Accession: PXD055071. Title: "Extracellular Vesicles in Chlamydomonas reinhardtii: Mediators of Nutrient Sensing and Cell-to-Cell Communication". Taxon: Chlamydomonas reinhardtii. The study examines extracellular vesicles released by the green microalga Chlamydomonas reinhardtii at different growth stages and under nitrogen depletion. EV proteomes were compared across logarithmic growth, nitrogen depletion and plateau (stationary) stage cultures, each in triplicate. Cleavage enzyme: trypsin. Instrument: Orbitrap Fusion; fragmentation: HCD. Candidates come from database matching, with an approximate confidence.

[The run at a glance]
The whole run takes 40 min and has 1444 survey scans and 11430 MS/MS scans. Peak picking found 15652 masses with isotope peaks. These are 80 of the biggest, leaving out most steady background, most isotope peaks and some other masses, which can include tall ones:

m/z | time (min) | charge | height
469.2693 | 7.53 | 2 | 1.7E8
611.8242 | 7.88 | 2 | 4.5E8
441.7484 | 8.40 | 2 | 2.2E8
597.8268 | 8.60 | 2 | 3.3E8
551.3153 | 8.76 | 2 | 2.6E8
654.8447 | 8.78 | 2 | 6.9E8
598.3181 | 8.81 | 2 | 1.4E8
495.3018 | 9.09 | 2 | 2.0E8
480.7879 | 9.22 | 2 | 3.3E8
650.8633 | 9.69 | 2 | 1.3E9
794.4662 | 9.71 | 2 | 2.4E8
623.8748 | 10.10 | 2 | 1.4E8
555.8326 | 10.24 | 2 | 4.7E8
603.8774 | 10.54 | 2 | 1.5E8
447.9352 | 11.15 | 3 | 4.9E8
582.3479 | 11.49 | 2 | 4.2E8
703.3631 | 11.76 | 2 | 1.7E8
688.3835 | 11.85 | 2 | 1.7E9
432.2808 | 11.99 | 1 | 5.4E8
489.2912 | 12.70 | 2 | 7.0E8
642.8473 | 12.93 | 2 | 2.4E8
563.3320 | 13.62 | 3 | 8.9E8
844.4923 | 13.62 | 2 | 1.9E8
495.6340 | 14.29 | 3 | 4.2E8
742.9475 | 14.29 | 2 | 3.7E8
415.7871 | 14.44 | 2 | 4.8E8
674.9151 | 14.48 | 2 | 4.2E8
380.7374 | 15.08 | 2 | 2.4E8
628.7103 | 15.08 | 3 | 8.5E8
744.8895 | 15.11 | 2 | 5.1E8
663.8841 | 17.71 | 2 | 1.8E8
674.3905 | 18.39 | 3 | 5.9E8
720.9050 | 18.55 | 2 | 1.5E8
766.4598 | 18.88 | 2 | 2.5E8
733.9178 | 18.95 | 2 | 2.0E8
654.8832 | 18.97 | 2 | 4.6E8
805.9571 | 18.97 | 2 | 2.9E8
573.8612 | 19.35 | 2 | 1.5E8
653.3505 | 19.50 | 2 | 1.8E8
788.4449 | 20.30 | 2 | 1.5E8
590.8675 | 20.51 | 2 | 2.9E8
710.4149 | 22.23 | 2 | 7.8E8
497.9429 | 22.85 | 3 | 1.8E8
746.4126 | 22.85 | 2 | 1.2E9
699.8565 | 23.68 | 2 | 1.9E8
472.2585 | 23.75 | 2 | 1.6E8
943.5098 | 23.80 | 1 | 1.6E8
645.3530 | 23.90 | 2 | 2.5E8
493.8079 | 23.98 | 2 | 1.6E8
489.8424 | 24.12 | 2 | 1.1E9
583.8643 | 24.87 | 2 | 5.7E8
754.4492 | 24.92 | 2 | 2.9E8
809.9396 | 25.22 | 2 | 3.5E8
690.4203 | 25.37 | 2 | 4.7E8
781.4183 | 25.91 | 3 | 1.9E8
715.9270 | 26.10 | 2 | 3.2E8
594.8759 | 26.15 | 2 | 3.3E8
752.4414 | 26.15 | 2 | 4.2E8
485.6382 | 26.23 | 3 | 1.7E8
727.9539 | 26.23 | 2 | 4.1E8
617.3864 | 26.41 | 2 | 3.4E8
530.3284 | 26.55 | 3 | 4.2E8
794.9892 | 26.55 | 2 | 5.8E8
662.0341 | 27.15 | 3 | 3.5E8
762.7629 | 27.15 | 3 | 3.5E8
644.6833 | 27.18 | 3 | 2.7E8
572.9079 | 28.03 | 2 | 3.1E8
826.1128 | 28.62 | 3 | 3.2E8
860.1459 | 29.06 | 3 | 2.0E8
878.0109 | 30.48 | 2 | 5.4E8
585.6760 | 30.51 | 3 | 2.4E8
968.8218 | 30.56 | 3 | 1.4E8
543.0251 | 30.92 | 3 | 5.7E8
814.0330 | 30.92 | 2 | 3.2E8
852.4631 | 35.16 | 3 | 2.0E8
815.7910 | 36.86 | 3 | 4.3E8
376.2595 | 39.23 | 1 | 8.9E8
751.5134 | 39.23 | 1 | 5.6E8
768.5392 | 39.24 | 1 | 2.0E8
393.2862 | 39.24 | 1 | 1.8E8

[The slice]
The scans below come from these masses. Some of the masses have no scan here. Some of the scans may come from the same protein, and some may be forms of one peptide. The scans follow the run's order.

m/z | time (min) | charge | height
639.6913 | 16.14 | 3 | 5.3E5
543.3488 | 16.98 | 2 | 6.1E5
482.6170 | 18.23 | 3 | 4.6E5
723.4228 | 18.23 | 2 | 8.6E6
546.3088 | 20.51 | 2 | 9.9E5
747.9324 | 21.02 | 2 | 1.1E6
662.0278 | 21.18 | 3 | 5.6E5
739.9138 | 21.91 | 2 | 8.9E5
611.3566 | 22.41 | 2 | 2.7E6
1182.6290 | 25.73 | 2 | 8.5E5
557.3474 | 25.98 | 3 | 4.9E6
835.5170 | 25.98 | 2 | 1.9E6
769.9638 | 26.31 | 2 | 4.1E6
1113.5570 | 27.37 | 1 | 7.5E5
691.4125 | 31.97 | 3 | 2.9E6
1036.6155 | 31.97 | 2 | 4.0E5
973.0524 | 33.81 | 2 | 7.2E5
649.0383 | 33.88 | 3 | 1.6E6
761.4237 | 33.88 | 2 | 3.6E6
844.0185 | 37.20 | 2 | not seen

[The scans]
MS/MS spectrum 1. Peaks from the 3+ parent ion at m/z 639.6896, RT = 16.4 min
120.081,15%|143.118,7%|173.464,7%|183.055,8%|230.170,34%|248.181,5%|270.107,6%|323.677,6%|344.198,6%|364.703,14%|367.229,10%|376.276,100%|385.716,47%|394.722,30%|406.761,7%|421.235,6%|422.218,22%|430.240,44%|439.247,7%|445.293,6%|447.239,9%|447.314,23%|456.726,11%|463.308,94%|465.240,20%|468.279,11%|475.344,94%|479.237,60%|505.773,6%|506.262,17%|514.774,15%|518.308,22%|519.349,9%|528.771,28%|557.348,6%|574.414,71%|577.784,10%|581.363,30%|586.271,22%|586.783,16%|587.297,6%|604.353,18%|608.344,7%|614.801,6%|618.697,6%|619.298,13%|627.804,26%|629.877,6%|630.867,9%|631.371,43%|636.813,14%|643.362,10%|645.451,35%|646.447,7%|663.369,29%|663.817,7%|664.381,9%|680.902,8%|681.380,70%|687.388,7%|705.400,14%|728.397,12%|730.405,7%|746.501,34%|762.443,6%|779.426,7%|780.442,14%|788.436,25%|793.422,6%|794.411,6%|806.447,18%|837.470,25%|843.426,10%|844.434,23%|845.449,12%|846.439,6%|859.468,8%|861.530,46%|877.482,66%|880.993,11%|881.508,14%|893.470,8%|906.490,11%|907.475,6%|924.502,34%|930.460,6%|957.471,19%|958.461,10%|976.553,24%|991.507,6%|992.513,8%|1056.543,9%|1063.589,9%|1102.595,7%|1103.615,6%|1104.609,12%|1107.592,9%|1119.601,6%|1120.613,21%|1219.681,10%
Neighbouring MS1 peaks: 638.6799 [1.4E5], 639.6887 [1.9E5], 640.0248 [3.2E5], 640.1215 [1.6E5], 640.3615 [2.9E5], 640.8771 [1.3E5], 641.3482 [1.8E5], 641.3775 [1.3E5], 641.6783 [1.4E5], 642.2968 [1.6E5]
Sequences that fit: {"[TMT6plex]-HTIM[Oxidation]DNVDTAVVK[TMT6plex]": 0.99}
From: Uncharacterized protein (CHLRE_09g405050v5, A0A2K3DCJ3)
Peak assignments:
y1 376.276
y2 475.344
y3 574.414
b6++ 479.237
y6 861.530
y4 645.451
cleaved tag 230.170
y5 746.501
b3 581.363
b7++ 528.771
b9-H2O++ 627.804
b5++ 422.218
b6 957.471
b9++ 636.813
b4++ 364.703
b4 728.397
b2 468.279
b5 843.426
b1 367.229
b7 1056.543
b6-CH4SO 893.470
b10-NH3++ 663.817
b5-CH4SO 779.426

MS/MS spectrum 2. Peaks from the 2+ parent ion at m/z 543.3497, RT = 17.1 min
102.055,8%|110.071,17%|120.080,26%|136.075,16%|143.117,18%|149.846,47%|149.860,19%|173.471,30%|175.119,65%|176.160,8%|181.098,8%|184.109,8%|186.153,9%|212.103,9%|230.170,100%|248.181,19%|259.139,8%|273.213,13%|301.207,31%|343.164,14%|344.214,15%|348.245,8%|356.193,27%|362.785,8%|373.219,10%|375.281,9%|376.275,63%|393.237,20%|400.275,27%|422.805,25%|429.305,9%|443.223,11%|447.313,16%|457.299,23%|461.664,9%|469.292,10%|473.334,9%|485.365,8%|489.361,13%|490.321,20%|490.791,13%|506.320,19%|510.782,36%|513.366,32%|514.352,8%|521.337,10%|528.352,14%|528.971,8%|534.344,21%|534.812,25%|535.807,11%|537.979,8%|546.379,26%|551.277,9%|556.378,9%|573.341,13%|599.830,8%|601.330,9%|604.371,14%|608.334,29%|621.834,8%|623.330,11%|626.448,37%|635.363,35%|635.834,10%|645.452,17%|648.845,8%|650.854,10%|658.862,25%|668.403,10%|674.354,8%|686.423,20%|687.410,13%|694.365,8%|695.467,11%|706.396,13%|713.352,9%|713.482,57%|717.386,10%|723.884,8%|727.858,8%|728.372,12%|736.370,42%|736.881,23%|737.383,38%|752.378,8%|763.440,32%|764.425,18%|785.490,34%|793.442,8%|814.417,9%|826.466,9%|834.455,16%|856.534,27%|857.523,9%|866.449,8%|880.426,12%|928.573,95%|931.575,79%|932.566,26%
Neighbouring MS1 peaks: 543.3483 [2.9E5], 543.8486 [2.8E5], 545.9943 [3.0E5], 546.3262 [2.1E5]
Sequences that fit: {"[TMT6plex]-AVILSPTR": 0.98}
From: RNA helicase (CHLRE_12g513701v5, A0A2K3D3N2)
Peak assignments:
cleaved tag 230.170
y1 175.119
b5 713.482
b4 626.448
y7 785.490
b3 513.366
b1 301.207
y3-NH3 356.193
b2 400.275
precursor-H2O++ 534.344
y6 686.423
y5 573.341
a1 273.213
b5-H2O 695.467
y4-NH3 443.223
y3 373.219
y6-H2O 668.403
y2-NH3 259.139
a3 485.365

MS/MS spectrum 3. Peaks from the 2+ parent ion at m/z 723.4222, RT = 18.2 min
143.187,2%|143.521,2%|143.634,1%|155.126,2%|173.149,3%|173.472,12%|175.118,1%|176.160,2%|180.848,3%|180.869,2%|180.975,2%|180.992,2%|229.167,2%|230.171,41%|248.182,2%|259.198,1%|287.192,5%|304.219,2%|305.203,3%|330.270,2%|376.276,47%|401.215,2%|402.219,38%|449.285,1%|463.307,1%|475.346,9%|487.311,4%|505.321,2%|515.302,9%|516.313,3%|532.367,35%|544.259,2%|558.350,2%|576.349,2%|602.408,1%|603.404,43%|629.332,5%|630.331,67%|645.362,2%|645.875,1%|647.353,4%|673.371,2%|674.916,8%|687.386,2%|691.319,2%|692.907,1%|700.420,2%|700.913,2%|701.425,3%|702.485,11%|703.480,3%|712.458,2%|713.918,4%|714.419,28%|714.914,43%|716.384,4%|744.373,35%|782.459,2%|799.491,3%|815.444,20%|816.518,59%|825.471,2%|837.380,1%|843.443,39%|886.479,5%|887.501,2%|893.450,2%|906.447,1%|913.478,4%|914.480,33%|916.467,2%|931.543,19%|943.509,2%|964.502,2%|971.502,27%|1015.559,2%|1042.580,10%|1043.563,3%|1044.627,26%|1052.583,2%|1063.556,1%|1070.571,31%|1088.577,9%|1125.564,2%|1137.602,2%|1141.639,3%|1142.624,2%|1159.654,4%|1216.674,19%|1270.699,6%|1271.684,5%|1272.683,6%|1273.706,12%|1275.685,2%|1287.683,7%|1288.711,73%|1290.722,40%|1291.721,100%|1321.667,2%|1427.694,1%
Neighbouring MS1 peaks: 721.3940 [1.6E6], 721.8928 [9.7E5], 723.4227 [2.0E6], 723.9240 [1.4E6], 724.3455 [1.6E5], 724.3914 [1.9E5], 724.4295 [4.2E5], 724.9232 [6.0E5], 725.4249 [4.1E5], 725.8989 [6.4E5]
Sequences that fit: {"[TMT6plex]-GDLDNVAGVK[TMT6plex]": 0.99}
From: Uncharacterized protein (CHLRE_09g405050v5, A0A2K3DCJ3)
Peak assignments:
b4 630.331
y6 816.518
y1 376.276
precursor-NH3++ 714.914
y4 603.404
cleaved tag 230.171
b6 843.443
b2 402.219
y3 532.367
b5 744.373
b7 914.480
b9 1070.571
precursor-H2O++ 714.419
b8 971.502
y8 1044.627
a6 815.444
y7 931.543
a9 1042.580
y2 475.346
b3 515.302
a7 886.479
b1 287.192
y9 1159.654
a5 716.384
a3 487.311
y6-NH3 799.491
y9-H2O 1141.639
y9-NH3 1142.624
a8 943.509
a1 259.198

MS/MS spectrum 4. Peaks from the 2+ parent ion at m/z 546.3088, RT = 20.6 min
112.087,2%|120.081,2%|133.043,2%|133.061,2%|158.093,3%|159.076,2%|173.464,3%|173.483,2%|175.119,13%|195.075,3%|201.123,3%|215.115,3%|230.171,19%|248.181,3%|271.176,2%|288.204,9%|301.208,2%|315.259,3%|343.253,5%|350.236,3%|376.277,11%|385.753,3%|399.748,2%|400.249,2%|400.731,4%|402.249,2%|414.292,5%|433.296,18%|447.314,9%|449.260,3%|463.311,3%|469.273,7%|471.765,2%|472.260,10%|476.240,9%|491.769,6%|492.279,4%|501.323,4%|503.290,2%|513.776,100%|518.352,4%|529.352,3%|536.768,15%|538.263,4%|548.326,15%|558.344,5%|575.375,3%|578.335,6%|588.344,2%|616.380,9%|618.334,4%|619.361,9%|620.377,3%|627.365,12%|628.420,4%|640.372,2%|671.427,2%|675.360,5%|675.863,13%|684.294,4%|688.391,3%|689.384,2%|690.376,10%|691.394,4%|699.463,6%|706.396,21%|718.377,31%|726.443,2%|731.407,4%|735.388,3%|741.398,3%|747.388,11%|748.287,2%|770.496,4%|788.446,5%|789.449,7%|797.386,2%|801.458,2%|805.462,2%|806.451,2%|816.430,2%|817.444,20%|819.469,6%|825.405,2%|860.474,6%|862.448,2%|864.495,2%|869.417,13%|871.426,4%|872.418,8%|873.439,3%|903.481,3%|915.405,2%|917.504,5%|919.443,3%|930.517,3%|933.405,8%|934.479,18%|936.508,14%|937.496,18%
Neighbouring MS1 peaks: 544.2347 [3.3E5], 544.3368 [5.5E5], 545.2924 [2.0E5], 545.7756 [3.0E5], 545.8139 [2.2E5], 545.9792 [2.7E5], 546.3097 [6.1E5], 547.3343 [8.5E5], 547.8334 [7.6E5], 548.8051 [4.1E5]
Sequences that fit: {"[TMT6plex]-MDLTGLGR": 0.90}
From: Uncharacterized protein (CHLRE_09g405050v5, A0A2K3DCJ3)
Peak assignments:
cleaved tag 230.171
y1 175.119
b5 747.388
b4 690.376
b2 476.240
y6 616.380
b6 860.474
b7 917.504
y7 731.407
y1-NH3 158.093
y2-NH3 215.115
y4 402.249
y5 503.290
immonium R-NH3 112.087

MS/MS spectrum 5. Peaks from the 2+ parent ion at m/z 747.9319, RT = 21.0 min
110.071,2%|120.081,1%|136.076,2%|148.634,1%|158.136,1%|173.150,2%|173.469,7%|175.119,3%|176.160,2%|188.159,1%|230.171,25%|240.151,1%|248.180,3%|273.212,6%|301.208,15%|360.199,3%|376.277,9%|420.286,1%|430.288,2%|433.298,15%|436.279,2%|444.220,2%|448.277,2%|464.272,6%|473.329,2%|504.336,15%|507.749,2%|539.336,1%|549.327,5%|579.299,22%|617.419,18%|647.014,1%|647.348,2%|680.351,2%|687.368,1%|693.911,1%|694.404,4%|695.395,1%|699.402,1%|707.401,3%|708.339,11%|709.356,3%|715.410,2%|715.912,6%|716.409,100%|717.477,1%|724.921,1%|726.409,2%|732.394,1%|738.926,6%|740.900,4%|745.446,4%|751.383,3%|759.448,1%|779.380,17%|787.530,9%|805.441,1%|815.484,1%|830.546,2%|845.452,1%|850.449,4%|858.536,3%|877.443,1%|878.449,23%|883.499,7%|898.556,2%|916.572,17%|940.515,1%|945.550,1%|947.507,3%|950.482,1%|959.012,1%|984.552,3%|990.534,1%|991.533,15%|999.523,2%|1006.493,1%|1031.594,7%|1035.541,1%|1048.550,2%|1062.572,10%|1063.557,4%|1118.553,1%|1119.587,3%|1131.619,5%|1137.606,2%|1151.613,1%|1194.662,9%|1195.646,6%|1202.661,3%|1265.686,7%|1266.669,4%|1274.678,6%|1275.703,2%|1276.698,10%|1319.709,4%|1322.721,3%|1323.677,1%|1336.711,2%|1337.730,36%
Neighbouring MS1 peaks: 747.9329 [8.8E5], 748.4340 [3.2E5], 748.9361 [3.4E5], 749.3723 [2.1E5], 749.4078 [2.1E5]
Sequences that fit: {"[TMT6plex]-AYDEAVLAGK[TMT6plex]": 0.99}
From: Uncharacterized protein (CHLRE_09g402300v5, A8J1J8)
Peak assignments:
cleaved tag 230.171
b6 878.449
b3 579.299
y4 617.419
b5 779.380
y7 916.572
b7 991.533
y3 504.336
y2 433.298
b1 301.208
b4 708.339
b8 1062.572
y9 1194.662
y1 376.277
y6 787.530
y8 1031.594
precursor-H2O++ 738.926
b2 464.272
a1 273.212
a6 850.449
a5 751.383
b9 1119.587
a2 436.279
immonium Y 136.076
a4 680.351
y7-H2O 898.556

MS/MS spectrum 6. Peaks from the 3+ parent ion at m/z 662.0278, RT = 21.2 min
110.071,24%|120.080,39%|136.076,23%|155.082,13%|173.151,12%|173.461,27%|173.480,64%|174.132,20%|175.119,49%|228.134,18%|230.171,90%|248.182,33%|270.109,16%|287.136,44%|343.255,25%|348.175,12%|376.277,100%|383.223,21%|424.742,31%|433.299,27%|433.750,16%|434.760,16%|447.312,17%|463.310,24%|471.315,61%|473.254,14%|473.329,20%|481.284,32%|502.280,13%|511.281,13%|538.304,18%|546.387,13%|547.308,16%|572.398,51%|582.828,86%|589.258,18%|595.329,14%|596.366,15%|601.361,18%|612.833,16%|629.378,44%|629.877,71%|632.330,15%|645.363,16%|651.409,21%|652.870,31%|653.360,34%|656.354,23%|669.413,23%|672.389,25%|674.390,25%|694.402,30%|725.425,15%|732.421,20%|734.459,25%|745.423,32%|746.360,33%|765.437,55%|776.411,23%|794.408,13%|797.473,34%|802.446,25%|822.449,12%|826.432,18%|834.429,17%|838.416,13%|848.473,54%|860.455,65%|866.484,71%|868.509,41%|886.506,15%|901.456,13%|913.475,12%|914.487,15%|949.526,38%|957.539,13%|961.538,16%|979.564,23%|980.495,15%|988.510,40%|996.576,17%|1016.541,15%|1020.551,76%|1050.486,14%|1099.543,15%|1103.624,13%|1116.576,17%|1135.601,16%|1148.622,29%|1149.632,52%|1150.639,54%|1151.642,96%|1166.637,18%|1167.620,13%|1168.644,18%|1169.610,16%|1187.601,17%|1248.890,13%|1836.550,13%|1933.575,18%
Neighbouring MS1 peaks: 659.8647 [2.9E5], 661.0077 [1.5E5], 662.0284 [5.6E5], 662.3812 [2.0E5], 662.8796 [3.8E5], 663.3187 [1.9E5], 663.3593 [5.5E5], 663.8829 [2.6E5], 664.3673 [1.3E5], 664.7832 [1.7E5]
Sequences that fit: {"[TMT6plex]-LQPTQAQQDAASELVR": 0.99}
From: Uncharacterized protein (CHLRE_10g423800v5, A8ICD8)
Peak assignments:
cleaved tag 230.171
y8 860.455
b2 471.315
y1 175.119
b6 868.509
y9 988.510
b5 797.473
y7 745.423
y6 674.390
b1 343.255
precursor-NH3+++ 656.354
b4 669.413
b4-H2O 651.409
y11 1187.601
y10 1116.576
b7 996.576
y11-H2O 1169.610
y10-NH3 1099.543

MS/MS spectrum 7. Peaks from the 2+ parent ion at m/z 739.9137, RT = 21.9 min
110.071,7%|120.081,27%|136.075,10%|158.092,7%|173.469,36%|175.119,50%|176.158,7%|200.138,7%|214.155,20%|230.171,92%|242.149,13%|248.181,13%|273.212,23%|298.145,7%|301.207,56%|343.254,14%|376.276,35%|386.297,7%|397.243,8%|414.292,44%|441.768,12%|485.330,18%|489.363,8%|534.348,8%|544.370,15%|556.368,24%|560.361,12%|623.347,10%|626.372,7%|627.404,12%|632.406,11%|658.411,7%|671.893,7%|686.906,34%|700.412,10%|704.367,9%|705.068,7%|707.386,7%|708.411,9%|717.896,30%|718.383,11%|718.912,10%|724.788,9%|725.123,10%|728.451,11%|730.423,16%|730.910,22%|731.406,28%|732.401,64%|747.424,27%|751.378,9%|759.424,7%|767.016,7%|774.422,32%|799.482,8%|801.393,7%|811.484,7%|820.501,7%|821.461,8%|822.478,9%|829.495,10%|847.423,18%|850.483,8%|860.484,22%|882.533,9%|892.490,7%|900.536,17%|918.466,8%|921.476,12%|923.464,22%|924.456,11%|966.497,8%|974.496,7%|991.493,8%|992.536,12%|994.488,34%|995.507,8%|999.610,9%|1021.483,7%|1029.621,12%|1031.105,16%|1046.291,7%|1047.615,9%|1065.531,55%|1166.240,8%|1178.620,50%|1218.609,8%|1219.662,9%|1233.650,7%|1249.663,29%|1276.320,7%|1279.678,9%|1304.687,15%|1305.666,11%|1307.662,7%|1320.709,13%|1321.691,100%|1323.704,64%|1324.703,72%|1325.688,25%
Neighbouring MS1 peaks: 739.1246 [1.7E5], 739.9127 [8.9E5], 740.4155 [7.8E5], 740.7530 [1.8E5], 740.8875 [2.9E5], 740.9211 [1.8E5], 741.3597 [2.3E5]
Sequences that fit: {"[TMT6plex]-ALAAATTAFQER": 0.99}
From: GB1/RHD3-type G domain-containing protein (CHLRE_16g676200v5, A0A2K3CVD6)
Peak assignments:
cleaved tag 230.171
b1 301.207
y10 1065.531
y1 175.119
y11 1178.620
b2 414.292
y9 994.488
precursor-NH3++ 731.406
immonium F 120.081
b4 556.368
a1 273.212
y8 923.464
precursor-H2O++ 730.910
b3 485.330
b8 900.536
b11 1304.687
b5 627.404
b6 728.451
b7 829.495
b8-H2O 882.533
b9 1047.615
y6 751.378
a2 386.297
y1-NH3 158.092
b7-H2O 811.484

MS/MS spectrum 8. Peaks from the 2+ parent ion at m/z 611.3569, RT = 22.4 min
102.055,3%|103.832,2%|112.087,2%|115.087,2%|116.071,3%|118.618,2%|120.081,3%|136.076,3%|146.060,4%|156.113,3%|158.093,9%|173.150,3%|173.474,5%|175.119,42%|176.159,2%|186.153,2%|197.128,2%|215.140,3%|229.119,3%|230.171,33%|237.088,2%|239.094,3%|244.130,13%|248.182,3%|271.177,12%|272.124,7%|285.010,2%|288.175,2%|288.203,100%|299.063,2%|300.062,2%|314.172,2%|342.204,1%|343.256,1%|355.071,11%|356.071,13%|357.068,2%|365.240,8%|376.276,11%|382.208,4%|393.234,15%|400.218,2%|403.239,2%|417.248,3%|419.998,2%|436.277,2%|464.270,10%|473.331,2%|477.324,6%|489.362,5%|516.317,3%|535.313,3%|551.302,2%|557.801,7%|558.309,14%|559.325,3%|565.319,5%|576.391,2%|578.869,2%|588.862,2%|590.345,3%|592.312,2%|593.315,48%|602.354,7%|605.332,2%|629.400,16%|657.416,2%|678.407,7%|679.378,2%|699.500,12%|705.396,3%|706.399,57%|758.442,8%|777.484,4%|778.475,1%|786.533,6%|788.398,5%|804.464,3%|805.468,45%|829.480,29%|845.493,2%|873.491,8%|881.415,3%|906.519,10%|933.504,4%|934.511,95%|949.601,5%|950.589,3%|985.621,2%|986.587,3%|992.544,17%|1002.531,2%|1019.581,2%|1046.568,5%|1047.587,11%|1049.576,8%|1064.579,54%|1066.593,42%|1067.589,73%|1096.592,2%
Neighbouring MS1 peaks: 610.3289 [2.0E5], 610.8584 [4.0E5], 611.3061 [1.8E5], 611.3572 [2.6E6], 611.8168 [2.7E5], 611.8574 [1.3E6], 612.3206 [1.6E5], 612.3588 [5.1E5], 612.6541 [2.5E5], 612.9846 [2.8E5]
Sequences that fit: {"[TMT6plex]-YAEIVEIR": 0.99}
From: Vacuolar proton pump subunit B (CHLRE_02g076350v5, A8IA45)
Peak assignments:
y2 288.203
b6 934.511
b4 706.399
b3 593.315
b5 805.468
y1 175.119
cleaved tag 230.171
y7 829.480
y5 629.400
b1 393.234
y2-NH3 271.177
b7 1047.587
b2 464.270
a6 906.519
y1-NH3 158.093
a1 365.240
y6 758.442
precursor-H2O++ 602.354
a4 678.407
a3 565.319
y4 516.317
immonium E 102.055
immonium Y 136.076
y3 417.248
internal VE 229.119
y3-NH3 400.218
internal AEI 314.172
a2 436.277
immonium R-NH3 112.087
internal EIV 342.204

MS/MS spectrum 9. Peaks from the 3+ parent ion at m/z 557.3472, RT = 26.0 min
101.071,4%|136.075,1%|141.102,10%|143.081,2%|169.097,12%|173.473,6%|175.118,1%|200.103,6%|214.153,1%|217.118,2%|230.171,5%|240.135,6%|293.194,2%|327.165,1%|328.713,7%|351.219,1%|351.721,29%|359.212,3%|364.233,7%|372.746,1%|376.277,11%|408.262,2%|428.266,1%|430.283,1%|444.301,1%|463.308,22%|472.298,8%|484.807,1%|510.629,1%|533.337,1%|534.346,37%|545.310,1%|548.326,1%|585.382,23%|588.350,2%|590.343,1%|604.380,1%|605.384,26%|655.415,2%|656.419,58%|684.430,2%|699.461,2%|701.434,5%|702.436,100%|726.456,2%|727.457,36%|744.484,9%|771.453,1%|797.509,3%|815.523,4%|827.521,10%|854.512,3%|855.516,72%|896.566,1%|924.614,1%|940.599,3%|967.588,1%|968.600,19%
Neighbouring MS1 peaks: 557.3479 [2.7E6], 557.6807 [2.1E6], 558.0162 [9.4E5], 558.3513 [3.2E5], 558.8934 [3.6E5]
Sequences that fit: {"[TMT6plex]-ELLAAQLPAASK[TMT6plex]": 0.99}
From: FAD-binding FR-type domain-containing protein (CHLRE_11g481126v5, A0A2K3D8R9)
Peak assignments:
y5 702.436
b6 855.516
b4 656.419
y3 534.346
b5 727.457
y5++ 351.721
y4 605.384
b3 585.382
y2 463.308
b7 968.600
internal PA 169.097
y1 376.277
internal PA-CO 141.102
a6 827.521
b2 472.298
internal AQ 200.103
internal PAA 240.135
cleaved tag 230.171
immonium Q 101.071
y6 815.523
b1 359.212
a7 940.599
y6-H2O 797.509
y5-H2O 684.430
internal AA 143.081
y6++ 408.262
a5 699.461
a2 444.301
internal PAAS 327.165

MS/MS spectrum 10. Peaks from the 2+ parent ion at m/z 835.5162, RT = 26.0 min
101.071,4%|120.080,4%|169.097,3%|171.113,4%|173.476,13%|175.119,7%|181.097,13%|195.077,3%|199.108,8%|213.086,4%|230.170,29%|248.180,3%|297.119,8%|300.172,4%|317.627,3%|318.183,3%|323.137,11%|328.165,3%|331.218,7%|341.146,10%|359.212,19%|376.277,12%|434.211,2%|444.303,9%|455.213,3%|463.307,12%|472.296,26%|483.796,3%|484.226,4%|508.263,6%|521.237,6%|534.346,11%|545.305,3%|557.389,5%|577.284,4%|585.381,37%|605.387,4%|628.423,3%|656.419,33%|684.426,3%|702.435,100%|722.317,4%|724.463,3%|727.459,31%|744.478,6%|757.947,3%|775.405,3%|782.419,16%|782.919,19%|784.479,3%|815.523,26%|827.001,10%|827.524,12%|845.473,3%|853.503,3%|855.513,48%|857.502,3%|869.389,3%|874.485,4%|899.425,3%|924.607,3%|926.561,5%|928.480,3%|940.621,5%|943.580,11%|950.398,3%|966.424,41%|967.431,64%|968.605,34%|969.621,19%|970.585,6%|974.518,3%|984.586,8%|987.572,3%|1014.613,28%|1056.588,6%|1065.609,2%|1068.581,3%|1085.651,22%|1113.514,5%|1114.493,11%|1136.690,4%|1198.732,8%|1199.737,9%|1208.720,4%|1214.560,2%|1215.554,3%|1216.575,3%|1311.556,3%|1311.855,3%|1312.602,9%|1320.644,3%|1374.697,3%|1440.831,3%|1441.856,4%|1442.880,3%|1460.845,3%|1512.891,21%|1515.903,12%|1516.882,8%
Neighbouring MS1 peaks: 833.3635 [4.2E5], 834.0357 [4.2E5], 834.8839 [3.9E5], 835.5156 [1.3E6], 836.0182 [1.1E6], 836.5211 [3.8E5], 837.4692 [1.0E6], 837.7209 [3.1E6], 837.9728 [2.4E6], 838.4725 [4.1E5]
Same neutral mass as scan 9, in a different charge state and at about the same time. Shared peaks include that scan's b6, b7, y1, y2, y3, y4, y5 and y6.
Sequences that fit: {"[TMT6plex]-ELLAAQLPAASK[TMT6plex]": 0.99}
From: FAD-binding FR-type domain-containing protein (CHLRE_11g481126v5, A0A2K3D8R9)
Peak assignments:
y5 702.435
b6 855.513
b3 585.381
b7 968.605
b4 656.419
b5 727.459
cleaved tag 230.170
y8 1014.613
b2 472.296
y6 815.523
y9 1085.651
b1 359.212
y1 376.277
y2 463.307
a6 827.524
y7 943.580
y3 534.346
precursor-NH3++ 827.001
a2 444.303
y10 isotope 1199.737
y10 1198.732
a1 331.218
a3 557.389
y7-NH3 926.561
immonium Q 101.071
y4 605.387
b9 1136.690
internal PA 169.097
y5-H2O 684.426
a4 628.423

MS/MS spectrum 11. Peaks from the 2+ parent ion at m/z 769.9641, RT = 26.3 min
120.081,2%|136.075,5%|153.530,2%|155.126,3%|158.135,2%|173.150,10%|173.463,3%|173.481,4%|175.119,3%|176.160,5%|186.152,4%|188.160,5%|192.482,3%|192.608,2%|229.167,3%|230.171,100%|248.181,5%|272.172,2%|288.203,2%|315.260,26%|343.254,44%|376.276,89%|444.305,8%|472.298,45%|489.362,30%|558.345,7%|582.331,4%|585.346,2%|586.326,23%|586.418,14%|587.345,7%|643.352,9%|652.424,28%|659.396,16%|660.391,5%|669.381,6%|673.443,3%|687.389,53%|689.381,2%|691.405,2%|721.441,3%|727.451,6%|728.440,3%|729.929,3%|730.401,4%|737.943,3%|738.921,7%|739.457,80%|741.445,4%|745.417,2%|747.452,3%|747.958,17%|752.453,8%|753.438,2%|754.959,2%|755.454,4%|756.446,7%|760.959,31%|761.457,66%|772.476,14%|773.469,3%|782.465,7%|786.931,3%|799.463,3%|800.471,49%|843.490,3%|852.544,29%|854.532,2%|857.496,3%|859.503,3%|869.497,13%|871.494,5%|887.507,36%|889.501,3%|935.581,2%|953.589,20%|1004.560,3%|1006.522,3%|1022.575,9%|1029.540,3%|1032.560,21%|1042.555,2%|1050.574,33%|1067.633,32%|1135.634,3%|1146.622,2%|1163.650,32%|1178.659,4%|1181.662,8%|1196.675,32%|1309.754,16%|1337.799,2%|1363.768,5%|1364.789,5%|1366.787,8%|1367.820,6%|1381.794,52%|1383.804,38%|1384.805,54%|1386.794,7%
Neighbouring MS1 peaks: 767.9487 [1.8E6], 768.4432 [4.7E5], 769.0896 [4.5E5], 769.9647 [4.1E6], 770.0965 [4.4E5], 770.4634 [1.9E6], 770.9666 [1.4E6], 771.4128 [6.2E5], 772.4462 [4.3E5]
Sequences that fit: {"[TMT6plex]-LENTISYIK[TMT6plex]": 0.99}
From: Uncharacterized protein (CHLRE_09g405050v5, A0A2K3DCJ3)
Peak assignments:
cleaved tag 230.171
y1 376.276
y4 739.457
precursor-NH3++ 761.457
b4 687.389
b5 800.471
b2 472.298
b1 343.254
b6 887.507
b7 1050.574
b8 1163.650
y7 1067.633
y8 1196.675
precursor-H2O++ 760.959
y2 489.362
y5 852.544
y3 652.424
a1 315.260
b7-H2O 1032.560
y6 953.589
a4 659.396
a5 772.476
b6-H2O 869.497
a7 1022.575
a2 444.305
a3 558.345
b5-H2O 782.465
b4-H2O 669.381
immonium Y 136.075
y8-H2O 1178.659
y4-H2O 721.441
b8-NH3 1146.622
y6-H2O 935.581

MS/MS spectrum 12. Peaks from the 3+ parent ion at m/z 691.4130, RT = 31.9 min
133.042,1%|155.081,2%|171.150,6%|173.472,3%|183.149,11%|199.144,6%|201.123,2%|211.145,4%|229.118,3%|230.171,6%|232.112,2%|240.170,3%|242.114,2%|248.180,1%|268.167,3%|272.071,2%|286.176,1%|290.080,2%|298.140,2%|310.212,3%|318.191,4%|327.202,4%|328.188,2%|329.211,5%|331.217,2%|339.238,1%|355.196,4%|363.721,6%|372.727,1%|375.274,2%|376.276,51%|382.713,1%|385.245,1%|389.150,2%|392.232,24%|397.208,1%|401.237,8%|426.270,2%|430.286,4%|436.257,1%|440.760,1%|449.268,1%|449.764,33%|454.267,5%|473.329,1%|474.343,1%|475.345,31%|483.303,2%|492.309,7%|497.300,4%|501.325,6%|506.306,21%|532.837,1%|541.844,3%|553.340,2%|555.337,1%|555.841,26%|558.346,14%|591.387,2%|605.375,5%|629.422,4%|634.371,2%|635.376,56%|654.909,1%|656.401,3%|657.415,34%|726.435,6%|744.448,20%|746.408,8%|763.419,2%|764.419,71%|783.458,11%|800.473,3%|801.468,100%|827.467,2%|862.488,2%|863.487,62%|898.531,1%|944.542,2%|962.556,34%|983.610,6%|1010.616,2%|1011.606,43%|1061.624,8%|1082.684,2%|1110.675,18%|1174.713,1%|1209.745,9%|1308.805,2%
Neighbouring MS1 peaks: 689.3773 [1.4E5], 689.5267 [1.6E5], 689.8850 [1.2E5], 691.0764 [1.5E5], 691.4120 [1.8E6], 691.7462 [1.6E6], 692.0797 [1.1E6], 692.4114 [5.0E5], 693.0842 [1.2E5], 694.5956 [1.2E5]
Sequences that fit: {"[TMT6plex]-TVAGVSGPLVVVEC[Carbamidomethyl]VK[TMT6plex]": 0.99}
From: Vacuolar proton pump subunit B (CHLRE_02g076350v5, A8IA45)
Peak assignments:
b7 801.468
y4 764.419
y5 863.487
y3 635.376
y1 376.276
b9 1011.606
y6 962.556
b5 657.415
y2 475.345
b6 744.448
b10 1110.675
b4 558.346
b7-H2O 783.458
internal PL-CO 183.149
b11 1209.745
y4-H2O 746.408
y7 1061.624
b6-H2O 726.435
b3 501.325
internal VV-CO 171.150
cleaved tag 230.171
a9 983.610
internal VV 199.144
internal PL 211.145
b2 430.286
internal SGPL 355.196
a5 629.422
y3++ 318.191
internal VAGV 327.202
internal VE 229.118
internal PLV 310.212
internal GPL 268.167
internal VEC[Carbamidomethyl] 389.150
internal SGP 242.114
internal EC[Carbamidomethyl]-H2O 272.071
internal VE-CO 201.123
y6-H2O 944.542
a10 1082.684
b12 1308.805
internal EC[Carbamidomethyl] 290.080
internal VVE 328.188
internal GP 155.081
b1 331.217
a3 473.329
y4++ 382.713
immonium C(cam) 133.042
y8 1174.713

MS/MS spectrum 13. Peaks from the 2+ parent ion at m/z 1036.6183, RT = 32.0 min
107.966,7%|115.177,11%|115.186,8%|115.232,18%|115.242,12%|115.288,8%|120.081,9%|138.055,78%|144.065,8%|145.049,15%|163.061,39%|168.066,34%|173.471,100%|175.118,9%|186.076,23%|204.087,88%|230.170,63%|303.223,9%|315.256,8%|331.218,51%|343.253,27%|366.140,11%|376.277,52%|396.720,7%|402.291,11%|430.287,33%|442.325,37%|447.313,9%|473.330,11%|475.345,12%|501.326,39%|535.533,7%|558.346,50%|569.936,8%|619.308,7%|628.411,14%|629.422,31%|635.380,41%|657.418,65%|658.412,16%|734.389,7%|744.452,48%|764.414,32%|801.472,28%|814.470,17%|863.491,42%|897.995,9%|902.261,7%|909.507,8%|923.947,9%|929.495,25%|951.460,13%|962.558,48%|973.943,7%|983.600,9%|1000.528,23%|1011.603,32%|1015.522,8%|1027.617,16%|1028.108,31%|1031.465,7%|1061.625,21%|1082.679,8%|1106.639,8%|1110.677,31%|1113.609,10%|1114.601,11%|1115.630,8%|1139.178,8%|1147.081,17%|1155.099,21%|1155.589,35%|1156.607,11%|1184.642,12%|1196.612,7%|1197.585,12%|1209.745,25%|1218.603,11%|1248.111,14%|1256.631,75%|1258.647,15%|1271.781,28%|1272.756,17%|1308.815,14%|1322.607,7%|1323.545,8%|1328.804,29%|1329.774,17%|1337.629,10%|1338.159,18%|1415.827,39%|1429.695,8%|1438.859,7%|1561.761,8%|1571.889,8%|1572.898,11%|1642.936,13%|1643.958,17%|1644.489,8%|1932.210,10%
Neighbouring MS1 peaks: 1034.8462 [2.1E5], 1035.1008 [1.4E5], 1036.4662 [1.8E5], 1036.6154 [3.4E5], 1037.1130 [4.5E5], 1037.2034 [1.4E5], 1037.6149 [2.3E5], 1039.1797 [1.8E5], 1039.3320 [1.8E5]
Same neutral mass as scan 12, at another charge and at about the same time. Shared peaks include scan 12's b12, y1, y2, y3, y4, y5, y6 and y7.
Sequences that fit: {"[TMT6plex]-TVAGVSGPLVVVEC[Carbamidomethyl]VK[TMT6plex]": 0.99}
From: Vacuolar proton pump subunit B (CHLRE_02g076350v5, A8IA45)
Peak assignments:
b5 657.418
cleaved tag 230.170
y1 376.277
b1 331.218
b4 558.346
y6 962.558
b6 744.452
y5 863.491
y3 635.380
b3 501.326
y11 1415.827
b2 430.287
y4 764.414
b9 1011.603
a5 629.422
b10 1110.677
precursor-NH3++ 1028.108
y10 1328.804
y9 1271.781
b7 801.472
b11 1209.745
y7 1061.625
precursor-H2O++ 1027.617
b12 1308.815
y14 1642.936
y2 475.345
a3 473.330
y13 isotope 1572.898
a2 402.291
a1 303.223
y13 1571.889
a10 1082.679

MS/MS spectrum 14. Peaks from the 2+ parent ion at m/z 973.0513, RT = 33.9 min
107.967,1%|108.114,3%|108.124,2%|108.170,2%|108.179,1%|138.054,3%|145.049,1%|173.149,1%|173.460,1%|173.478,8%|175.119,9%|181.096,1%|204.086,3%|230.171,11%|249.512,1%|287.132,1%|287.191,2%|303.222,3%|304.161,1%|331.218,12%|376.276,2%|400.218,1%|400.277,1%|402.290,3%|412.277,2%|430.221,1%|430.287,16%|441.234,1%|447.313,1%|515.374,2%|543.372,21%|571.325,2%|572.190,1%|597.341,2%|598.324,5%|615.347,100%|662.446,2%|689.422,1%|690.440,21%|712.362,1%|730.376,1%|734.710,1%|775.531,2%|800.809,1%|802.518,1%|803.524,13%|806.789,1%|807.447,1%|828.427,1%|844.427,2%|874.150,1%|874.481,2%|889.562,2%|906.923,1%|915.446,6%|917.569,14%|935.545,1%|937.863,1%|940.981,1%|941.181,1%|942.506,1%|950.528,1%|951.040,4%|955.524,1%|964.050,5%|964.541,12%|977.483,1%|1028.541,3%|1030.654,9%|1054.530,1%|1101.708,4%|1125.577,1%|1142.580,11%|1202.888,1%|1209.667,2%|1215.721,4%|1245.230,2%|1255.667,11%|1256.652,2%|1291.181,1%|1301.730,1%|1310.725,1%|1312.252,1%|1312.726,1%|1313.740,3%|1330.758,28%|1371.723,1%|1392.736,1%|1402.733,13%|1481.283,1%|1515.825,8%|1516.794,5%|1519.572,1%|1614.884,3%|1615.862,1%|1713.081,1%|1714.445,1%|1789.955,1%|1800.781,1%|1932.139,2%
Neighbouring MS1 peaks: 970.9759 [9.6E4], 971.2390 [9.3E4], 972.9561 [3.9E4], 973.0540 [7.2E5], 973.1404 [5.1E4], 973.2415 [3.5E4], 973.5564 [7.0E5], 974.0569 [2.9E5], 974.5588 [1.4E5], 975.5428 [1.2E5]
Sequences that fit: {"[TMT6plex]-TVLFLNLANDPTIER": 0.99}
From: Vacuolar proton pump subunit B (CHLRE_02g076350v5, A8IA45)
Peak assignments:
y5 615.347
b10 1330.758
b4 690.440
b3 543.372
b2 430.287
b6 917.569
b5 803.524
y12 1402.733
b1 331.218
precursor-NH3++ 964.541
y11 1255.667
cleaved tag 230.171
y10 1142.580
y1 175.119
b7 1030.654
y13 1515.825
y8 915.446
precursor-H2O++ 964.050
y5-NH3 598.324
b9 1215.721
y9 1028.541
a2 402.290
b10-NH3 1313.740
y14 1614.884
a1 303.222
a3 515.374
y7 844.427
a5 775.531
a4 662.446
y5-H2O 597.341
b2-H2O 412.277
y6 730.376
y3-NH3 400.218
y6-H2O 712.362
y2 304.161
internal PTIE 441.234
y2-NH3 287.132

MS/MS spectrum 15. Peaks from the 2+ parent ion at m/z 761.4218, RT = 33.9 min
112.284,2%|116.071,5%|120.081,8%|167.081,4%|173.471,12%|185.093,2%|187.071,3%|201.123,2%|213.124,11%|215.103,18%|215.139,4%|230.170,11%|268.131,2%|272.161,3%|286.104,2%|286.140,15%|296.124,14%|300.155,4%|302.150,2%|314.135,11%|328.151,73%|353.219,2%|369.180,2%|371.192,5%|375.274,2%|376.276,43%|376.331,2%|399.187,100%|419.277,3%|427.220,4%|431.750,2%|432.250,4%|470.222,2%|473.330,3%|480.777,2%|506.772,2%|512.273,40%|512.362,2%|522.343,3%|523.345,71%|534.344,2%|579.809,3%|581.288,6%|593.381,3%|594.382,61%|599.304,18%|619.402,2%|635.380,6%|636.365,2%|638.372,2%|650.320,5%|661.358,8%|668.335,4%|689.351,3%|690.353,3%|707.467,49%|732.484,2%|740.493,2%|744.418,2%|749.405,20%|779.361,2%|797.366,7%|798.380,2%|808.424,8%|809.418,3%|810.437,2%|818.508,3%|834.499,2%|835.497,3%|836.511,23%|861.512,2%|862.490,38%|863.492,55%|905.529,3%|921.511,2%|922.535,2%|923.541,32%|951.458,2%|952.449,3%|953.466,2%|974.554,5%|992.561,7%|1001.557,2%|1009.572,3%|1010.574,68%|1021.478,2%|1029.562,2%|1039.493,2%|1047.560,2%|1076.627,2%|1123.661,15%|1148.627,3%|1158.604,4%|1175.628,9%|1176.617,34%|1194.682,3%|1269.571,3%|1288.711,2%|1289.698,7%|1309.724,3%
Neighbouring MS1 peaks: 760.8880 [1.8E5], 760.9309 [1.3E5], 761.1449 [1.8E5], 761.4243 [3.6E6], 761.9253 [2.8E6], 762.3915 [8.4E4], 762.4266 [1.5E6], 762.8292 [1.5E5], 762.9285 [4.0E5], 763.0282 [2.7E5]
Sequences that fit: {"[Acetyl]-AVDALSSELAFK[TMT6plex]": 0.99}
From: Vacuolar proton pump subunit B (CHLRE_02g076350v5, A8IA45)
Peak assignments:
b4 399.187
b3 328.151
y2 523.345
y7 1010.574
y3 594.382
y4 707.467
y1 376.276
b5 512.273
y6 923.541
y5 836.511
internal VD 215.103
b6 599.304
y8 1123.661
internal VDA 286.140
b2 213.124
cleaved tag 230.170
immonium F 120.081
y7-H2O 992.561
b8-H2O 797.366
b6-H2O 581.288
a4 371.192
a3 300.155
y6-H2O 905.529
internal ALS 272.161
internal DA 187.071
y10 1309.724
internal LS 201.123

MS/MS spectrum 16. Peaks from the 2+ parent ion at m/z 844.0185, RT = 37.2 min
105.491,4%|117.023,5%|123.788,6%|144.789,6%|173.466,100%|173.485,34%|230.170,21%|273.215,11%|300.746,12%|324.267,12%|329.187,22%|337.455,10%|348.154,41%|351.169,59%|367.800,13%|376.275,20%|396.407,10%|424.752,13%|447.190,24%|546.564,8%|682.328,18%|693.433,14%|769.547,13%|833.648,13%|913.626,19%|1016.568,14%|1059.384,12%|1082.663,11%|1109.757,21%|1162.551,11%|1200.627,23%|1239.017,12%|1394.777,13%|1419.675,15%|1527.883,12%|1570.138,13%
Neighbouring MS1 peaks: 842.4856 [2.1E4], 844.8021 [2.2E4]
Sequences that fit: no confident match

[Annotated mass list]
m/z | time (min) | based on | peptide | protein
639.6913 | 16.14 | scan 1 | [TMT6plex]-HTIM[Oxidation]DNVDTAVVK[TMT6plex] | Uncharacterized protein (A0A2K3DCJ3)
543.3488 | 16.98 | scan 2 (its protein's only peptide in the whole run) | [TMT6plex]-AVILSPTR | RNA helicase (A0A2K3D3N2) (rests on one peptide)
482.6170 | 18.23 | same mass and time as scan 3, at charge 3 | [TMT6plex]-GDLDNVAGVK[TMT6plex] | Uncharacterized protein (A0A2K3DCJ3)
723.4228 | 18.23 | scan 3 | [TMT6plex]-GDLDNVAGVK[TMT6plex] | Uncharacterized protein (A0A2K3DCJ3)
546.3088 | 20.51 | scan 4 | [TMT6plex]-MDLTGLGR | Uncharacterized protein (A0A2K3DCJ3)
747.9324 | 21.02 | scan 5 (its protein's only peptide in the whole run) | [TMT6plex]-AYDEAVLAGK[TMT6plex] | Uncharacterized protein (A8J1J8) (rests on one peptide)
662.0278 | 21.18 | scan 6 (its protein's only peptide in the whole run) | [TMT6plex]-LQPTQAQQDAASELVR | Uncharacterized protein (A8ICD8) (rests on one peptide)
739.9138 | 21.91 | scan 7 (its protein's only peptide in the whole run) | [TMT6plex]-ALAAATTAFQER | GB1/RHD3-type G domain-containing protein (A0A2K3CVD6) (rests on one peptide)
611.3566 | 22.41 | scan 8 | [TMT6plex]-YAEIVEIR | Vacuolar proton pump subunit B (A8IA45)
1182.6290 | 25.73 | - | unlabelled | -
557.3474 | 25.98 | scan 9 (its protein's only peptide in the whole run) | [TMT6plex]-ELLAAQLPAASK[TMT6plex] | FAD-binding FR-type domain-containing protein (A0A2K3D8R9) (rests on one peptide)
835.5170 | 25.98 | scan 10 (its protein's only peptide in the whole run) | [TMT6plex]-ELLAAQLPAASK[TMT6plex] | FAD-binding FR-type domain-containing protein (A0A2K3D8R9) (rests on one peptide)
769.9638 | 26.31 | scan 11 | [TMT6plex]-LENTISYIK[TMT6plex] | Uncharacterized protein (A0A2K3DCJ3)
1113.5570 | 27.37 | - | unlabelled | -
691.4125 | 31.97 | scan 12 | [TMT6plex]-TVAGVSGPLVVVEC[Carbamidomethyl]VK[TMT6plex] | Vacuolar proton pump subunit B (A8IA45)
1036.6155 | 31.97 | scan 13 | [TMT6plex]-TVAGVSGPLVVVEC[Carbamidomethyl]VK[TMT6plex] | Vacuolar proton pump subunit B (A8IA45)
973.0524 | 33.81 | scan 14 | [TMT6plex]-TVLFLNLANDPTIER | Vacuolar proton pump subunit B (A8IA45)
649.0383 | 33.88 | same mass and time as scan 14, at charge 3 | [TMT6plex]-TVLFLNLANDPTIER | Vacuolar proton pump subunit B (A8IA45)
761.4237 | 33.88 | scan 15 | [Acetyl]-AVDALSSELAFK[TMT6plex] | Vacuolar proton pump subunit B (A8IA45)
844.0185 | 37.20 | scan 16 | unlabelled | -

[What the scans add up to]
- Scans 1, 3, 4 and 11: 4 peptides of Uncharacterized protein (CHLRE_09g405050v5, A0A2K3DCJ3). These scans cover residues 82-94, 97-106, 121-128 and 182-190 of its 269 residues.
- Scans 8, 12, 13, 14 and 15: 4 peptides of Vacuolar proton pump subunit B (CHLRE_02g076350v5, A8IA45). These scans cover residues 2-13, 33-48, 52-59 and 251-265 of its 504 residues.